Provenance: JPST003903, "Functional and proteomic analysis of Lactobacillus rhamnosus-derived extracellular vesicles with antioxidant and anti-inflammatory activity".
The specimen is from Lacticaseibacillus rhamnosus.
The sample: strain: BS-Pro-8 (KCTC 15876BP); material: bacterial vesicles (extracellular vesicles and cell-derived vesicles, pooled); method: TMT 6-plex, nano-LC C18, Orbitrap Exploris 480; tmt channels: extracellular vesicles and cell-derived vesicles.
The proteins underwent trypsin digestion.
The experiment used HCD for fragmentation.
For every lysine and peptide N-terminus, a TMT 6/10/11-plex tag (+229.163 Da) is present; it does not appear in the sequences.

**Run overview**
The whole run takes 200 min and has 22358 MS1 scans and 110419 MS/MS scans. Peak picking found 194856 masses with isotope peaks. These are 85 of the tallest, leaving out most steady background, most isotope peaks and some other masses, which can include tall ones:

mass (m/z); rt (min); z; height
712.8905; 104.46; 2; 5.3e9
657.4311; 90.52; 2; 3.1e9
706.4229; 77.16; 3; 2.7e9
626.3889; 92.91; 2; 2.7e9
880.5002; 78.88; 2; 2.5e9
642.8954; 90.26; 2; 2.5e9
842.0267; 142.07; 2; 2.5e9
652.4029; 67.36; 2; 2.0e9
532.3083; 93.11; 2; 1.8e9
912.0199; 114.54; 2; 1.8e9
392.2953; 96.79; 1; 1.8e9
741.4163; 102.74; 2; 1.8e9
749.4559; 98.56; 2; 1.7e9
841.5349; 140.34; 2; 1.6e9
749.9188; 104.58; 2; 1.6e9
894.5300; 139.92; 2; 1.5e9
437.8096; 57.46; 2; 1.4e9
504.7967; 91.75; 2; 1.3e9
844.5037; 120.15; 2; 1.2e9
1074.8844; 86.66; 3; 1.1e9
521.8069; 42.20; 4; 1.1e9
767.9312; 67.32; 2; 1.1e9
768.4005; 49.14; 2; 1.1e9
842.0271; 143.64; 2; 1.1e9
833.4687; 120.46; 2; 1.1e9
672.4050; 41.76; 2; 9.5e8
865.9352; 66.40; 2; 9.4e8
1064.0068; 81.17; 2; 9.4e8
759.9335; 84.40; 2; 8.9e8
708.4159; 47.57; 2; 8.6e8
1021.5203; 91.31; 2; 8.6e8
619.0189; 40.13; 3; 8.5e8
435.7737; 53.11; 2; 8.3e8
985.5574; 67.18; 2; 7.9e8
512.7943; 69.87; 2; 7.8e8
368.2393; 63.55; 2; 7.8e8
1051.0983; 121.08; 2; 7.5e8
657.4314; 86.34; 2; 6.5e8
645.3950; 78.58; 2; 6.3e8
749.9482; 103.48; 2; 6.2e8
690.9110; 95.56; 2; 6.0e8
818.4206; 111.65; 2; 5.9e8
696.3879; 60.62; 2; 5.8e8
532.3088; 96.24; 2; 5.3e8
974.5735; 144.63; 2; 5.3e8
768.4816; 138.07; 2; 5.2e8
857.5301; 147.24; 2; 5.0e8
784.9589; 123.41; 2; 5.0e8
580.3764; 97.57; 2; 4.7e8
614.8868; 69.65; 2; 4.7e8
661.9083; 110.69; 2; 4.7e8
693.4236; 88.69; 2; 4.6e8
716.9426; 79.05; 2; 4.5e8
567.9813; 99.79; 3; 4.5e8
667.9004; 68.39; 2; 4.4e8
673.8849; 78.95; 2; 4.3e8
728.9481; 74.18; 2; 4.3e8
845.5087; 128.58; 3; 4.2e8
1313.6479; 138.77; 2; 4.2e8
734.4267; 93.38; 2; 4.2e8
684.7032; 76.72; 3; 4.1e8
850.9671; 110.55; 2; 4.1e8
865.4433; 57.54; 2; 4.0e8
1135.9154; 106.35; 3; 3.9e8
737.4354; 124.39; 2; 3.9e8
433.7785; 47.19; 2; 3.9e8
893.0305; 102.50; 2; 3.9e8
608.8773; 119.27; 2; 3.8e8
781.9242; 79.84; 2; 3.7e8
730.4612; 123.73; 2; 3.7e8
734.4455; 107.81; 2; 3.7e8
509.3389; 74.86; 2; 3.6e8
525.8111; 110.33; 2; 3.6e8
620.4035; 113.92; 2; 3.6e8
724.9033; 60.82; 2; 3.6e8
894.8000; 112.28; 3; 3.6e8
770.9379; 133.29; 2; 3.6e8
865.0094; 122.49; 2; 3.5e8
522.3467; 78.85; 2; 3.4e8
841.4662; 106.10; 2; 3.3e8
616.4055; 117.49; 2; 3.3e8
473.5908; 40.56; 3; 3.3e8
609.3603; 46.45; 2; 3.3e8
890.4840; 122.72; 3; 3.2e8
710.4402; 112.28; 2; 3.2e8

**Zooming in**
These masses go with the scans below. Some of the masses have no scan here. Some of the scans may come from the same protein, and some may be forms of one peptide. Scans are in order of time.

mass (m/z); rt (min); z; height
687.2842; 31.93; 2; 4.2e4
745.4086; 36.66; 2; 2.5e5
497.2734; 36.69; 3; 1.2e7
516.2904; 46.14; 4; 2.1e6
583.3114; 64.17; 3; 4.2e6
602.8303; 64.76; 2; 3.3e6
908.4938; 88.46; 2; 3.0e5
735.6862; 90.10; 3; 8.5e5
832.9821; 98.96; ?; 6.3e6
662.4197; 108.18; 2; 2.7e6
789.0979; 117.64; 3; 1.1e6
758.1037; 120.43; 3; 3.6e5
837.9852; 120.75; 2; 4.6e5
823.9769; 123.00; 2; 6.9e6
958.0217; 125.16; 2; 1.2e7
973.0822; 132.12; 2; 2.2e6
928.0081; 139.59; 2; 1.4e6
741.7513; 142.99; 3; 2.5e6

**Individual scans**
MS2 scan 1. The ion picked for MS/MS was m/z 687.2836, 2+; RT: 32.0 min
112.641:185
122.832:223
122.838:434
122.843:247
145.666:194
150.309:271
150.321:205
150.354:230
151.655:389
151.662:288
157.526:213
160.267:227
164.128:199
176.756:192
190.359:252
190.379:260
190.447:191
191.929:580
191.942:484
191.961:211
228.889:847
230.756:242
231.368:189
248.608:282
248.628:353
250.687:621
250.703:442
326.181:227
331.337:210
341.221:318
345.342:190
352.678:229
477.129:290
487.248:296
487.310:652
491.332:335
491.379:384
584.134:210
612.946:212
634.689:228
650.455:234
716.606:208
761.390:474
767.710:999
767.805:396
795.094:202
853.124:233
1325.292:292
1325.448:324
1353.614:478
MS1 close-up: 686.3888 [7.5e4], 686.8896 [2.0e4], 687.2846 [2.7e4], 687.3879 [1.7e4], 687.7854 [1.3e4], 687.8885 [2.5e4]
Peak assignments: none
Match: unassigned

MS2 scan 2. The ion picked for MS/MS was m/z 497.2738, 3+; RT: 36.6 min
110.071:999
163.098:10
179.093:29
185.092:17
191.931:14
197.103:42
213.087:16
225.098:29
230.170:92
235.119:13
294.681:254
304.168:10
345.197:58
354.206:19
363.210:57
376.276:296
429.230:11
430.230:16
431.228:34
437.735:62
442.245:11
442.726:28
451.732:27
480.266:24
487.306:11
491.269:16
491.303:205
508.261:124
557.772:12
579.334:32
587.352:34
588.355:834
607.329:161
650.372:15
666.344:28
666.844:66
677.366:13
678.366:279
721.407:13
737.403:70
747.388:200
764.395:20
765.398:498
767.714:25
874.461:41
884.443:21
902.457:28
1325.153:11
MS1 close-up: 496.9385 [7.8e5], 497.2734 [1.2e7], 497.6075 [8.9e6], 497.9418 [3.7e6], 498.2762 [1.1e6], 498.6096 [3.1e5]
Peak assignments: y1 +K = 376.276 | y2 +D = 491.303 | y3 +P = 588.355 | y3++ = 294.681 | y4++ +H = 363.210 | y6++ +AS = 442.245 | b1 +D = 345.197 | b2 +Y = 508.261 | b3 +V = 607.329 | b4 +A = 678.366 | b5 +S = 765.398 | b6 +H = 902.457 | b6++ = 451.732 | b8++ +PD = 557.772 | y4-H2O++ = 354.206 | b5-H2O = 747.388 | b6-H2O = 884.443 | b6-H2O++ = 442.726 | a2 = 480.266 | a3 = 579.334 | a4 = 650.372 | a5 = 737.403 | a6 = 874.461 | precursor-H2O+++ = 491.269 | int(PD-CO) = 185.092 | int(SH-CO) = 197.103 | int(PD) = 213.087 | int(SH) = 225.098 | int(HP) = 235.119 | imm. H = 110.071 | cleaved tag = 230.170
Match: DYVASHPDK 0.99
From: Hydroxymethylglutaryl-CoA synthase (BWR10_08715, A0AAX0K143)

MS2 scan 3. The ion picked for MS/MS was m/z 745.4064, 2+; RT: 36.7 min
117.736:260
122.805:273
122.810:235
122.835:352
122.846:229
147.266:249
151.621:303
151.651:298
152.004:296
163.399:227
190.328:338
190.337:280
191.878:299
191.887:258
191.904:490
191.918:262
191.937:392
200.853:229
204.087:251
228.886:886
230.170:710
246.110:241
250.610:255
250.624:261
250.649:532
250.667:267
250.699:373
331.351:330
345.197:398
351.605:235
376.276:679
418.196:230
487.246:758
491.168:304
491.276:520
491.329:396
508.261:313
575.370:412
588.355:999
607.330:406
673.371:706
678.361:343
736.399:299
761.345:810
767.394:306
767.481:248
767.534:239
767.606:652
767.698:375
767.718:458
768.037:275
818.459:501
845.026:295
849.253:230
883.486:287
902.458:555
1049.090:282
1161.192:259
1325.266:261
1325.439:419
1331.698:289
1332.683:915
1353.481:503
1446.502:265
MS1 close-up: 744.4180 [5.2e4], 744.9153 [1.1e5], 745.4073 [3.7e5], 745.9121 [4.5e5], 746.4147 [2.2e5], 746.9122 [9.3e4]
Same neutral mass as scan 2, in a different charge state and at about the same time. Recurring here: that scan's b1, b2, b3, b4, b6, y1 and y3.
Peak assignments: y1 +K = 376.276 | y3 +PD = 588.355 | y6 +ASH = 883.486 | b1 +D = 345.197 | b2 +Y = 508.261 | b3 +V = 607.330 | b4 +A = 678.361 | b6 +SH = 902.458 | precursor-H2O++ = 736.399 | cleaved tag = 230.170
Match: DYVASHPDK 0.99
From: Hydroxymethylglutaryl-CoA synthase (BWR10_08715, A0AAX0K143)

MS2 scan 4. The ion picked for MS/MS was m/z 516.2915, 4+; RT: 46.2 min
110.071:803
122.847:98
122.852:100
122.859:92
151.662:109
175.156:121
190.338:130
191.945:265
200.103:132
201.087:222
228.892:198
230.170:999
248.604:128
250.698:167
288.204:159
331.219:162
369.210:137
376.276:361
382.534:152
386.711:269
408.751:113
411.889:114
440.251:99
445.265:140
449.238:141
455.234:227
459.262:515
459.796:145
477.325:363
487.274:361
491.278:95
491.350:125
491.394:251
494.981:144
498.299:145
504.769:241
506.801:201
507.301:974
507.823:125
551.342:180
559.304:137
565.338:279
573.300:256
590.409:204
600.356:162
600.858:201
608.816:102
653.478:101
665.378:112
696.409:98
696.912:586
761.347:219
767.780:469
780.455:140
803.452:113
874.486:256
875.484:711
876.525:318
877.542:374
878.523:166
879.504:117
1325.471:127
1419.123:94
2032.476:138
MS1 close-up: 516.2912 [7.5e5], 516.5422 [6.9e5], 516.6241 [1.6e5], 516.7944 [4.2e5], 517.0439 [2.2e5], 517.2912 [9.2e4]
Peak assignments: y1 +K = 376.276 | y2 +T = 477.325 | y3 +L = 590.409 | b2 +EQ = 487.274 | b3 +L = 600.356 | b4++ +H = 369.210 | b6 +AA = 879.504 | b6++ = 440.251 | b7++ +E = 504.769 | b8++ +H = 573.300 | b8+++ = 382.534 | b9++ +A = 608.816 | a1 = 331.219 | imm. H = 110.071 | cleaved tag = 230.170
Match: EQLHAAEHAQQLTK 0.99
From: Hydroxymethylglutaryl-CoA synthase (BWR10_08715, A0AAX0K143)

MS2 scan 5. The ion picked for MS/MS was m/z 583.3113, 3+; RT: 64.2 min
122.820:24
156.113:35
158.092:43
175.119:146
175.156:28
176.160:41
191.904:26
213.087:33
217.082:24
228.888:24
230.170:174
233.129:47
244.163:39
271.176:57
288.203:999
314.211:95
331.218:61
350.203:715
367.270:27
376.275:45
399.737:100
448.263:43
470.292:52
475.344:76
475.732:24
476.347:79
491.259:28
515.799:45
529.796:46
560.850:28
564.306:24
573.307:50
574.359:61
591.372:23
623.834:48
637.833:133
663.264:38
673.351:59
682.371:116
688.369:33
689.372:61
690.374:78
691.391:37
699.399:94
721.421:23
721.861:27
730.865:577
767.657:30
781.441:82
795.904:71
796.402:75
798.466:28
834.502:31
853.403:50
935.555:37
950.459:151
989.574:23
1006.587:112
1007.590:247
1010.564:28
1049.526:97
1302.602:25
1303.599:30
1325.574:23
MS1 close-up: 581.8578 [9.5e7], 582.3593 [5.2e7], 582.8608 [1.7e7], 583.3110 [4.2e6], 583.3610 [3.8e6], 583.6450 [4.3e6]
Peak assignments: y1 +R = 175.119 | y2 +L = 288.203 | y7 = 853.403 | y8 +P = 950.459 | y8++ = 475.732 | y9 +V = 1049.526 | b1 +T = 331.218 | b2++ +R = 244.163 | b4 +PD = 699.399 | b4++ = 350.203 | b5 +V = 798.466 | b5++ = 399.737 | b6++ +P = 448.263 | b7++ +Y = 529.796 | b8++ +S = 573.307 | b9++ +E = 637.833 | b10++ +A = 673.351 | b11++ +D = 730.865 | y1-NH3 = 158.092 | y2-NH3 = 271.176 | b2-NH3 = 470.292 | b4-NH3 = 682.371 | b5-NH3 = 781.441 | b8-H2O++ = 564.306 | b11-H2O++ = 721.861 | int(PD) = 213.087 | int(SE) = 217.082 | int(PYSEAD) = 663.264 | cleaved tag = 230.170
Match: TRPDVPYSEADLR 0.99
From: tRNA (Adenine-N(1))-methyltransferase (E6L36_07140, A0AB74IBZ9)

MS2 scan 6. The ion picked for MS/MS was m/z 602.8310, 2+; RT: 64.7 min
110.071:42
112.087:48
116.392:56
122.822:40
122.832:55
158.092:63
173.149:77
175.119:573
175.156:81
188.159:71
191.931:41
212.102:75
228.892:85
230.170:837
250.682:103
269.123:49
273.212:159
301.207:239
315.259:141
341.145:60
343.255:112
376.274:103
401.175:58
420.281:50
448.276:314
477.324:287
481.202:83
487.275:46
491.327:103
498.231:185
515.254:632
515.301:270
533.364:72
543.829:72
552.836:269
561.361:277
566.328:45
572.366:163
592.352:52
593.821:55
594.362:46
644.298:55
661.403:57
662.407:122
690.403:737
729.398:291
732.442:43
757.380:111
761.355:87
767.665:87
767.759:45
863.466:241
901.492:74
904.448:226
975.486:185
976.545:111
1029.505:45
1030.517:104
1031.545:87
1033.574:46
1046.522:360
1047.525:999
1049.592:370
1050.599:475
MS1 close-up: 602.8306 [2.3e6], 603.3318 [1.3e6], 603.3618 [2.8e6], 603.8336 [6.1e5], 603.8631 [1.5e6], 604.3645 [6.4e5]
Peak assignments: y1 +R = 175.119 | y4 +PNE = 515.254 | y5 +E = 644.298 | y6 +I = 757.380 | y7 +F = 904.448 | b1 +A = 301.207 | b2 +F = 448.276 | b3 +I = 561.361 | b4 +E = 690.403 | b6 +PN = 901.492 | y1-NH3 = 158.092 | y3-NH3 = 401.175 | y4-NH3 = 498.231 | a1 = 273.212 | a2 = 420.281 | a3 = 533.364 | a4 = 662.407 | precursor-H2O++ = 593.821 | int(EPN) = 341.145 | imm. R-NH3 = 112.087 | cleaved tag = 230.170
Match: AFIEPNER 0.99
From: tRNA (Adenine-N(1))-methyltransferase (E6L36_07140, A0AB74IBZ9)

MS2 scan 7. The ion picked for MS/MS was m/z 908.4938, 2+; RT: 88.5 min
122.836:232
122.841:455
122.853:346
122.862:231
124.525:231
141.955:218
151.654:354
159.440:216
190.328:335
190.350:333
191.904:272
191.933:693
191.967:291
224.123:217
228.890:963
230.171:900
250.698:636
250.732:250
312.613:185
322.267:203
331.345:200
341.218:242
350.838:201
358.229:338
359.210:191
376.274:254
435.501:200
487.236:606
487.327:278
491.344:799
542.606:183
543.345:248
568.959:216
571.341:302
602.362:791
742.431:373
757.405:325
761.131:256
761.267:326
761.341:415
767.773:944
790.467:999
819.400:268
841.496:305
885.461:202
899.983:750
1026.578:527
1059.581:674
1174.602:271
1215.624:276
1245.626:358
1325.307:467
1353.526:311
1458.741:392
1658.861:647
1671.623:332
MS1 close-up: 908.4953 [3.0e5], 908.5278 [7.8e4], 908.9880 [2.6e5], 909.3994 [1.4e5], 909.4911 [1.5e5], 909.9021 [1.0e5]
Peak assignments: y5 = 602.362 | y10 = 1059.581 | y11 +D = 1174.602 | y14 +NVA = 1458.741 | b1 +Q = 358.229 | b3 +NV = 571.341 | b5 +AD = 757.405 | b7 +AG = 885.461 | a3 = 543.345 | precursor-NH3++ = 899.983 | cleaved tag = 230.171
Match: QNVADAGLTDQISVR 0.90
From: tRNA (Adenine-N(1))-methyltransferase (E6L36_07140, A0AB74IBZ9)

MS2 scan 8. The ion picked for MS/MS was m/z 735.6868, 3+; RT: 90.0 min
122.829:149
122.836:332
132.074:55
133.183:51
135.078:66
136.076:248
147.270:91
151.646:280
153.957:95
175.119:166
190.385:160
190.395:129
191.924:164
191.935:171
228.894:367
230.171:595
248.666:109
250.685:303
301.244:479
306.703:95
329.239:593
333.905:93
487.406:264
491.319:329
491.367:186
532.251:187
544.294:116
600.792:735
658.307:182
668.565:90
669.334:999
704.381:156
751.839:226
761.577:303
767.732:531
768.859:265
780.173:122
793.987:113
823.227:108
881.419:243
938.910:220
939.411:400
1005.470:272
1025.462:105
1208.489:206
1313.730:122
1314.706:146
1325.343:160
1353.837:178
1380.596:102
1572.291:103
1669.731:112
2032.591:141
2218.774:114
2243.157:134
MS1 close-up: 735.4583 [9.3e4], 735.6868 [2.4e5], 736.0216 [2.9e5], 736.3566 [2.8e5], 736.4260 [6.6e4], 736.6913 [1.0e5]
Peak assignments: y1 +R = 175.119 | y5 = 669.334 | y7 +PD = 881.419 | y9++ +YR = 600.792 | y10++ +D = 658.307 | y15++ = 938.910 | b1 +V = 329.239 | b4 +PYD = 704.381 | b7 +ADD = 1005.470 | b11++ = 768.859 | a1 = 301.244 | int(DYRP) = 532.251 | imm. Y = 136.076 | cleaved tag = 230.171 | y15++ 13C = 939.411
Match: VPYDADDYRPDPAYYR 0.90
From: Hydroxymethylglutaryl-CoA synthase (BWR10_08715, A0AAX0K143)

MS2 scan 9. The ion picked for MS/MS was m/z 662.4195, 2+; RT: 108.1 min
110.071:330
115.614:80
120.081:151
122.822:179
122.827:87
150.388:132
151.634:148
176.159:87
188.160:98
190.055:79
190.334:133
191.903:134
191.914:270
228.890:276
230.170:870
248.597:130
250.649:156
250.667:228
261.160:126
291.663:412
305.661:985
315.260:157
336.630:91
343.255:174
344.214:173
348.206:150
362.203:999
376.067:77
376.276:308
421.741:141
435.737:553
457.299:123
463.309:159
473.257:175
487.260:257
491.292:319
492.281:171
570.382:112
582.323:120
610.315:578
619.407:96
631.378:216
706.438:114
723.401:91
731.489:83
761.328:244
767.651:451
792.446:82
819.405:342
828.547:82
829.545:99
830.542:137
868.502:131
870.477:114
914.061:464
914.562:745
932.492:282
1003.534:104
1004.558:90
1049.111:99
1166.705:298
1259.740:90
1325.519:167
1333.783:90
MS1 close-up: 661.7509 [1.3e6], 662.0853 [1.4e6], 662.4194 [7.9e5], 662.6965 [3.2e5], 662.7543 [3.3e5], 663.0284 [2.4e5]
Peak assignments: y1 +K = 376.276 | y5 = 868.502 | y6++ +I = 491.292 | b1 +I = 343.255 | b3 +IY = 619.407 | b4 +S = 706.438 | y4-H2O++ = 344.214 | a1 = 315.260 | cleaved tag = 230.170
Match: IIYSIEK 0.90
From: Endoribonuclease YoeB (BWR10_13335, A0A508YHJ9)

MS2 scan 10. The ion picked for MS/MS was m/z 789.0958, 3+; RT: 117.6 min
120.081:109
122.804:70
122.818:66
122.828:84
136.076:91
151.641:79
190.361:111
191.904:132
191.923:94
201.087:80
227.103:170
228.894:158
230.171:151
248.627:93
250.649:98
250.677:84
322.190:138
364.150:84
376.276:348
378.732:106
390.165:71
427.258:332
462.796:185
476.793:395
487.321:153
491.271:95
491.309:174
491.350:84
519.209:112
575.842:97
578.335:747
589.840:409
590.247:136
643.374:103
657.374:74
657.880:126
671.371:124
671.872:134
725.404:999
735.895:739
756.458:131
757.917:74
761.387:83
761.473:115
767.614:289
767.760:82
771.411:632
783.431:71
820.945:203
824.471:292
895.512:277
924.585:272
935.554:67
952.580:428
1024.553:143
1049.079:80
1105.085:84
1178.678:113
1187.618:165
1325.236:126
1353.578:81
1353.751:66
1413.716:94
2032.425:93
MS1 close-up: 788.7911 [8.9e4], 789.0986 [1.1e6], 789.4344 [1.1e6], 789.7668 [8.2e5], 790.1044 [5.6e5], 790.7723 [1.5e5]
Peak assignments: y1 +K = 376.276 | y3 +SD = 578.335 | y4 +F = 725.404 | y5 +V = 824.471 | y6 +A = 895.512 | y7 +E = 1024.553 | y8 +Y = 1187.618 | y10 +PE = 1413.716 | b3 +RQE = 643.374 | b3++ = 322.190 | b4 +L = 756.458 | b4++ = 378.732 | b5++ +P = 427.258 | b6 +V = 952.580 | b6++ = 476.793 | b8 +PE = 1178.678 | b8++ = 589.840 | b9++ +Y = 671.371 | b10++ +E = 735.895 | b11++ +A = 771.411 | b12++ +V = 820.945 | b6-NH3 = 935.554 | a6 = 924.585 | precursor-NH3+++ = 783.431 | int(EA) = 201.087 | int(PE) = 227.103 | int(YEA) = 364.150 | int(PEY) = 390.165 | int(PEYE) = 519.209 | int(PEYEA) = 590.247 | imm. F = 120.081 | imm. Y = 136.076 | cleaved tag = 230.171 | b9++ 13C = 671.872
Match: RQELPVPEYEAVFSDK 0.99
From: Hydroxymethylglutaryl-CoA synthase (BWR10_08715, A0AAX0K143)

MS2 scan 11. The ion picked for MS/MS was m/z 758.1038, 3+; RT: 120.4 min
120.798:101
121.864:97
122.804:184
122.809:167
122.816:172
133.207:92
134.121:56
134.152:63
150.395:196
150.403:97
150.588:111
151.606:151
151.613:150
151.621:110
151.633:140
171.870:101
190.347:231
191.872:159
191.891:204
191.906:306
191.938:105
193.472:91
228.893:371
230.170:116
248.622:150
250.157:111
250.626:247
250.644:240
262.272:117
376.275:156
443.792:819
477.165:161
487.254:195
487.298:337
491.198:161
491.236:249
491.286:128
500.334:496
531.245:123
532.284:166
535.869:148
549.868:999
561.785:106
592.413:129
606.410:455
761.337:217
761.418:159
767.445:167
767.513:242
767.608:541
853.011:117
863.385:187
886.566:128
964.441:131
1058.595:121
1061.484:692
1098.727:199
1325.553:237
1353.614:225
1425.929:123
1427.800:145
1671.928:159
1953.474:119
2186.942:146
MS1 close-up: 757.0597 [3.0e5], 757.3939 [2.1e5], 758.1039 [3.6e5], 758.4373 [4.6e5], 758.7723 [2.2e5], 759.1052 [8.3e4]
Peak assignments: y5 = 532.284 | y8 +TDD = 863.385 | y9 +T = 964.441 | y10 +P = 1061.484 | y10++ = 531.245 | b4++ = 443.792 | b5++ +L = 500.334 | b6 +V = 1098.727 | b6++ = 549.868 | b7++ +L = 606.410 | cleaved tag = 230.170
Match: KALDLVLPTTDDASAQR 0.90
From: Hydroxymethylglutaryl-CoA synthase (BWR10_08715, A0AAX0K143)

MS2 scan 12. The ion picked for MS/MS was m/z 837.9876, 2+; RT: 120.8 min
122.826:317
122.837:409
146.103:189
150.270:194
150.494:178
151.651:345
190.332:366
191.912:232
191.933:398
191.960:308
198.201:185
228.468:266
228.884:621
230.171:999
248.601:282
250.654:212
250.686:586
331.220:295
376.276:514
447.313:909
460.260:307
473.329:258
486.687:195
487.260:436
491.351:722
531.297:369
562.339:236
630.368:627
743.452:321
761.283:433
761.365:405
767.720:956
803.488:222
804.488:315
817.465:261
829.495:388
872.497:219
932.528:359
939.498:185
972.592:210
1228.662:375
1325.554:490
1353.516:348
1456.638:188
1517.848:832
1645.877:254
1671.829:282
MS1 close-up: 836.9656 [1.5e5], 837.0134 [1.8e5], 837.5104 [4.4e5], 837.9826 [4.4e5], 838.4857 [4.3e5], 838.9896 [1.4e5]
Peak assignments: y1 +K = 376.276 | y2 +A = 447.313 | y3 +D = 562.339 | y6 +GLA = 803.488 | y7 +E = 932.528 | b1 +T = 331.220 | b2 +E = 460.260 | b3 +A = 531.297 | b4 +V = 630.368 | b5 +L = 743.452 | b6 +E = 872.497 | b10 = 1228.662 | cleaved tag = 230.171
Match: TEAVLEGLADAK 0.99
From: tRNA (Adenine-N(1))-methyltransferase (E6L36_07140, A0AB74IBZ9)

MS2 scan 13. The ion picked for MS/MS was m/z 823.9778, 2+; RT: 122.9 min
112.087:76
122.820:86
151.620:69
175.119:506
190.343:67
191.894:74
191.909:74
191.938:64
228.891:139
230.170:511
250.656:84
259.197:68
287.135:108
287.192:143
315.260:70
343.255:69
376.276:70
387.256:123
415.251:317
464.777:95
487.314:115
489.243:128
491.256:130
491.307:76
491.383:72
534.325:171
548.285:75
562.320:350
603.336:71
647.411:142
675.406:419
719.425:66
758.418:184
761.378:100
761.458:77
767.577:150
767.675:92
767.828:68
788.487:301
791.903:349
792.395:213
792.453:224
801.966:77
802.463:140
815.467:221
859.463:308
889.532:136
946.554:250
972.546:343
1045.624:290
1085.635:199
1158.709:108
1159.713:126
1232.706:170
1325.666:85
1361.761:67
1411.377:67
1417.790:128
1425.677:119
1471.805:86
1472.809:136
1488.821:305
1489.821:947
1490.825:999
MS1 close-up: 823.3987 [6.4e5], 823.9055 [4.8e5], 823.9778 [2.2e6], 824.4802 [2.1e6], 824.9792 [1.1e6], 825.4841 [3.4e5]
Peak assignments: y1 +R = 175.119 | y4 +GQE = 489.243 | y7 +GVI = 758.418 | y8 +T = 859.463 | y9 +L = 972.546 | y10 +I = 1085.635 | y11 +F = 1232.706 | b1 +G = 287.192 | b2 +Q = 415.251 | b3 +F = 562.320 | b4 +I = 675.406 | b5 +L = 788.487 | b6 +T = 889.532 | b7 +G = 946.554 | b8 +V = 1045.624 | b9 +I = 1158.709 | y2-NH3 = 287.135 | a1 = 259.197 | a2 = 387.256 | a3 = 534.325 | a4 = 647.411 | precursor-NH3++ = 815.467 | imm. R-NH3 = 112.087 | cleaved tag = 230.170 | b9 13C = 1159.713
Match: GQFILTGVIGQER 0.99
From: Hydroxymethylglutaryl-CoA synthase (BWR10_08715, A0AAX0K143)

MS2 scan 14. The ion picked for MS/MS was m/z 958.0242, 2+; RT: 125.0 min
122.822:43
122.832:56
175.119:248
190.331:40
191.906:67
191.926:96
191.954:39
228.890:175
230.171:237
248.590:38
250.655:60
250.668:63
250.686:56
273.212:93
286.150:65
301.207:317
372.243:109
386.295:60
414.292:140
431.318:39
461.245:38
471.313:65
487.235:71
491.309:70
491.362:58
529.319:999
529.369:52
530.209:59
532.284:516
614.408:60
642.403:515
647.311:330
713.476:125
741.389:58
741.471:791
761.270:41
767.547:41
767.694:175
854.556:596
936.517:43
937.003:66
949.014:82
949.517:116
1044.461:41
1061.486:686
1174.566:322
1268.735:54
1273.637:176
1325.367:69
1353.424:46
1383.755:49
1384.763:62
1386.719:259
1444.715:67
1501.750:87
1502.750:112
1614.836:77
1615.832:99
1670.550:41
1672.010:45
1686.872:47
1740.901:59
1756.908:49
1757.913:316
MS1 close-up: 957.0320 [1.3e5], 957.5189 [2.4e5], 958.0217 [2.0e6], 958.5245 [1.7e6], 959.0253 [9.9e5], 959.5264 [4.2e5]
Against scan 11, this peptide measures about 357.26 Da lighter. The peaks in common include that scan's y5 and y10. Moved by the same mass: scan 11's b6 to 741.471 (b5 here).
Peak assignments: y1 +R = 175.119 | y4 +SAQ = 461.245 | y5 +A = 532.284 | y6 +D = 647.311 | y10 = 1061.486 | y11 +L = 1174.566 | y12 +V = 1273.637 | y13 +L = 1386.719 | y14 +D = 1501.750 | y15 +L = 1614.836 | b1 +A = 301.207 | b2 +L = 414.292 | b3 +D = 529.319 | b4 +L = 642.403 | b5 +V = 741.471 | b6 +L = 854.556 | b10 = 1268.735 | b11 +D = 1383.755 | y2-NH3 = 286.150 | y10-NH3 = 1044.461 | a1 = 273.212 | a2 = 386.295 | a4 = 614.408 | a5 = 713.476 | precursor-H2O++ = 949.014 | int(PTTDD) = 530.209 | cleaved tag = 230.171 | precursor-H2O++ 13C = 949.517 | b11 13C = 1384.763 | y14 13C = 1502.750 | y15 13C = 1615.832
Match: ALDLVLPTTDDASAQR 0.99
From: Hydroxymethylglutaryl-CoA synthase (BWR10_08715, A0AAX0K143)

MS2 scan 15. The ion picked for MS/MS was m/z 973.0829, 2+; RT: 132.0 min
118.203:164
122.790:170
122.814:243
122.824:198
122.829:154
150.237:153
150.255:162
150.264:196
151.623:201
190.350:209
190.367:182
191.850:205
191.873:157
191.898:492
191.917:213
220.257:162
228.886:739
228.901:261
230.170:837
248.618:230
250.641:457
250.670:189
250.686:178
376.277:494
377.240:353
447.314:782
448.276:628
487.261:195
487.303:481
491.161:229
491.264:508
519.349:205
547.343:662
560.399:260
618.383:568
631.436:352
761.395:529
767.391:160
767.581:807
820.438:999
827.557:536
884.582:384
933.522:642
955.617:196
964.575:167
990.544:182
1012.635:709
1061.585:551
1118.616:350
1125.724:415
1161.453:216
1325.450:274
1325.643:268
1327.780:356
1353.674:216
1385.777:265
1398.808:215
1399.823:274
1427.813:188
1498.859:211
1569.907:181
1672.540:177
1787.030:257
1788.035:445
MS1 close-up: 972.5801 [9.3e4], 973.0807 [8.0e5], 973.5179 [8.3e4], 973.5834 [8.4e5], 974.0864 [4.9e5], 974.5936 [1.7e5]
Peak assignments: y1 +K = 376.277 | y2 +A = 447.314 | y3 +I = 560.399 | y4 +A = 631.436 | y6 +PV = 827.557 | y7 +G = 884.582 | y8 +A = 955.617 | y9 +G = 1012.635 | y10 +I = 1125.724 | y12 +SD = 1327.780 | y13 +A = 1398.808 | b1 +F = 377.240 | b2 +A = 448.276 | b3 +V = 547.343 | b4 +A = 618.383 | b6 +SD = 820.438 | b7 +I = 933.522 | b8 +G = 990.544 | b9 +A = 1061.585 | b10 +G = 1118.616 | b13 +PVA = 1385.777 | b14 +I = 1498.859 | b15 +A = 1569.907 | a3 = 519.349 | precursor-NH3++ = 964.575 | cleaved tag = 230.170 | y13 13C = 1399.823
Match: FAVASDIGAGPVAIAK 0.99
From: tRNA (Adenine-N(1))-methyltransferase (E6L36_07140, A0AB74IBZ9)

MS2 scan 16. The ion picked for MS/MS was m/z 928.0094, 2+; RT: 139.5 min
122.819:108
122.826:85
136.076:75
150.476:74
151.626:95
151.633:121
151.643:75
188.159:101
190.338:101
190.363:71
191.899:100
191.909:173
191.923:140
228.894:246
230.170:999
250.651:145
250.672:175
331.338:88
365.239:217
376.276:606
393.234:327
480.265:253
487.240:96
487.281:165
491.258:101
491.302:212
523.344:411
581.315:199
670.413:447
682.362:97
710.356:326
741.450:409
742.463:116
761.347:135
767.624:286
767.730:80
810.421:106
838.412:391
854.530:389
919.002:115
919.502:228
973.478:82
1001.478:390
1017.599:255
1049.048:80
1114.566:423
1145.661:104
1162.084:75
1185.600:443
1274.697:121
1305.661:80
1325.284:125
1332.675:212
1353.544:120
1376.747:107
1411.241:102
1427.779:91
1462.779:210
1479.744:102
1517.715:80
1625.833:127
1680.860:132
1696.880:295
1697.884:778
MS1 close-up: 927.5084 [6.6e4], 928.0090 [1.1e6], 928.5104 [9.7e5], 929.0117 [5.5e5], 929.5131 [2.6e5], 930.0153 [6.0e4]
Peak assignments: y1 +K = 376.276 | y2 +F = 523.344 | y3 +F = 670.413 | y4 +A = 741.450 | y5 +L = 854.530 | y6 +Y = 1017.599 | y7 +Q = 1145.661 | y8 +E = 1274.697 | y10 +ST = 1462.779 | b1 +Y = 393.234 | b2 +S = 480.265 | b3 +T = 581.315 | b4 +E = 710.356 | b5 +Q = 838.412 | b6 +Y = 1001.478 | b7 +L = 1114.566 | b8 +A = 1185.600 | b9 +F = 1332.675 | b10 +F = 1479.744 | a1 = 365.239 | a4 = 682.362 | a5 = 810.421 | a6 = 973.478 | precursor-H2O++ = 919.002 | precursor-NH3++ = 919.502 | imm. Y = 136.076 | cleaved tag = 230.170
Match: YSTEQYLAFFK 0.99
From: Hydroxymethylglutaryl-CoA synthase (BWR10_08715, A0AAX0K143)

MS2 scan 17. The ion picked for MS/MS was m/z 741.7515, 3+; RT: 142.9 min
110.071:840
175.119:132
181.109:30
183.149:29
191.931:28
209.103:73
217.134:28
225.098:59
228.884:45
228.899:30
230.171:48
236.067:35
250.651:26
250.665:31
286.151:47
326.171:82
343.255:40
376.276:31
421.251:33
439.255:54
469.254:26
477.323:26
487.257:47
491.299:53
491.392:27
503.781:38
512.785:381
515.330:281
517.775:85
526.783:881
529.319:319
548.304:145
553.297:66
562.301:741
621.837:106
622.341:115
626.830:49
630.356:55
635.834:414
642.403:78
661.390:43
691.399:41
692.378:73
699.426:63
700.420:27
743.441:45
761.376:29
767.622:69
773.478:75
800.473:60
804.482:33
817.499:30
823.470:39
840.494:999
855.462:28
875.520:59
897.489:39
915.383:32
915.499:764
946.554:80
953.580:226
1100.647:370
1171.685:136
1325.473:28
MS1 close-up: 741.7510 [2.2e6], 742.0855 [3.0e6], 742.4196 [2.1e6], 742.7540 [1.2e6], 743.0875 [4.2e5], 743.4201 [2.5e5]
Peak assignments: y1 +R = 175.119 | y4 +LVQ = 515.330 | y5 +D = 630.356 | y6 +I = 743.441 | y7 +P = 840.494 | y8 +L = 953.580 | y9 +F = 1100.647 | y10 +A = 1171.685 | b1 +L = 343.255 | b3 +AD = 529.319 | b4 +I = 642.403 | b5 +G = 699.426 | b6 +T = 800.473 | b7 +D = 915.499 | b8++ +H = 526.783 | b9++ +A = 562.301 | b10++ +F = 635.834 | b11++ +L = 692.378 | y2-NH3 = 286.151 | y7-NH3 = 823.470 | b7-H2O = 897.489 | b8-H2O++ = 517.775 | b9-H2O++ = 553.297 | b10-H2O++ = 626.830 | int(HA-CO) = 181.109 | int(HA) = 209.103 | int(PID) = 326.171 | int(LPID) = 439.255 | int(HAFL) = 469.254 | imm. H = 110.071 | cleaved tag = 230.171
Match: LADIGTDHAFLPIDLVQR 0.99
From: tRNA (Adenine-N(1))-methyltransferase (E6L36_07140, A0AB74IBZ9)

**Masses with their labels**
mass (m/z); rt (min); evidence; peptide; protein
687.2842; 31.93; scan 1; unlabelled; -
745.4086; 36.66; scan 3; DYVASHPDK; Hydroxymethylglutaryl-CoA synthase (A0AAX0K143)
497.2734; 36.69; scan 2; DYVASHPDK; Hydroxymethylglutaryl-CoA synthase (A0AAX0K143)
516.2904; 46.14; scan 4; EQLHAAEHAQQLTK; Hydroxymethylglutaryl-CoA synthase (A0AAX0K143)
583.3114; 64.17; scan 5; TRPDVPYSEADLR; tRNA (Adenine-N(1))-methyltransferase (A0AB74IBZ9)
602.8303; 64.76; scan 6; AFIEPNER; tRNA (Adenine-N(1))-methyltransferase (A0AB74IBZ9)
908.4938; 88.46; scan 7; QNVADAGLTDQISVR; tRNA (Adenine-N(1))-methyltransferase (A0AB74IBZ9)
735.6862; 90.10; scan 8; VPYDADDYRPDPAYYR; Hydroxymethylglutaryl-CoA synthase (A0AAX0K143)
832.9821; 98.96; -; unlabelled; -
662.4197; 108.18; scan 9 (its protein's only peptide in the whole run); IIYSIEK; Endoribonuclease YoeB (A0A508YHJ9) (rests on one peptide)
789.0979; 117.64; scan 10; RQELPVPEYEAVFSDK; Hydroxymethylglutaryl-CoA synthase (A0AAX0K143)
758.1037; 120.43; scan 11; KALDLVLPTTDDASAQR; Hydroxymethylglutaryl-CoA synthase (A0AAX0K143)
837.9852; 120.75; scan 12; TEAVLEGLADAK; tRNA (Adenine-N(1))-methyltransferase (A0AB74IBZ9)
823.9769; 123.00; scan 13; GQFILTGVIGQER; Hydroxymethylglutaryl-CoA synthase (A0AAX0K143)
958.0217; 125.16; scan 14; ALDLVLPTTDDASAQR; Hydroxymethylglutaryl-CoA synthase (A0AAX0K143)
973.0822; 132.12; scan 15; FAVASDIGAGPVAIAK; tRNA (Adenine-N(1))-methyltransferase (A0AB74IBZ9)
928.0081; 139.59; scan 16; YSTEQYLAFFK; Hydroxymethylglutaryl-CoA synthase (A0AAX0K143)
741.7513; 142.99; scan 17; LADIGTDHAFLPIDLVQR; tRNA (Adenine-N(1))-methyltransferase (A0AB74IBZ9)

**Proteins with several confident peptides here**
- Scans 2, 3, 4, 8, 10, 11, 13, 14 and 16: 8 peptides of Hydroxymethylglutaryl-CoA synthase (BWR10_08715, A0AAX0K143). These scans cover residues 123-131, 200-210, 242-258 and 325-383 of its 390 residues.
- Scans 5, 6, 7, 12, 15 and 17: 6 peptides of tRNA (Adenine-N(1))-methyltransferase (E6L36_07140, A0AB74IBZ9). These scans cover residues 15-40, 45-75, 162-174 and 198-209 of its 236 residues.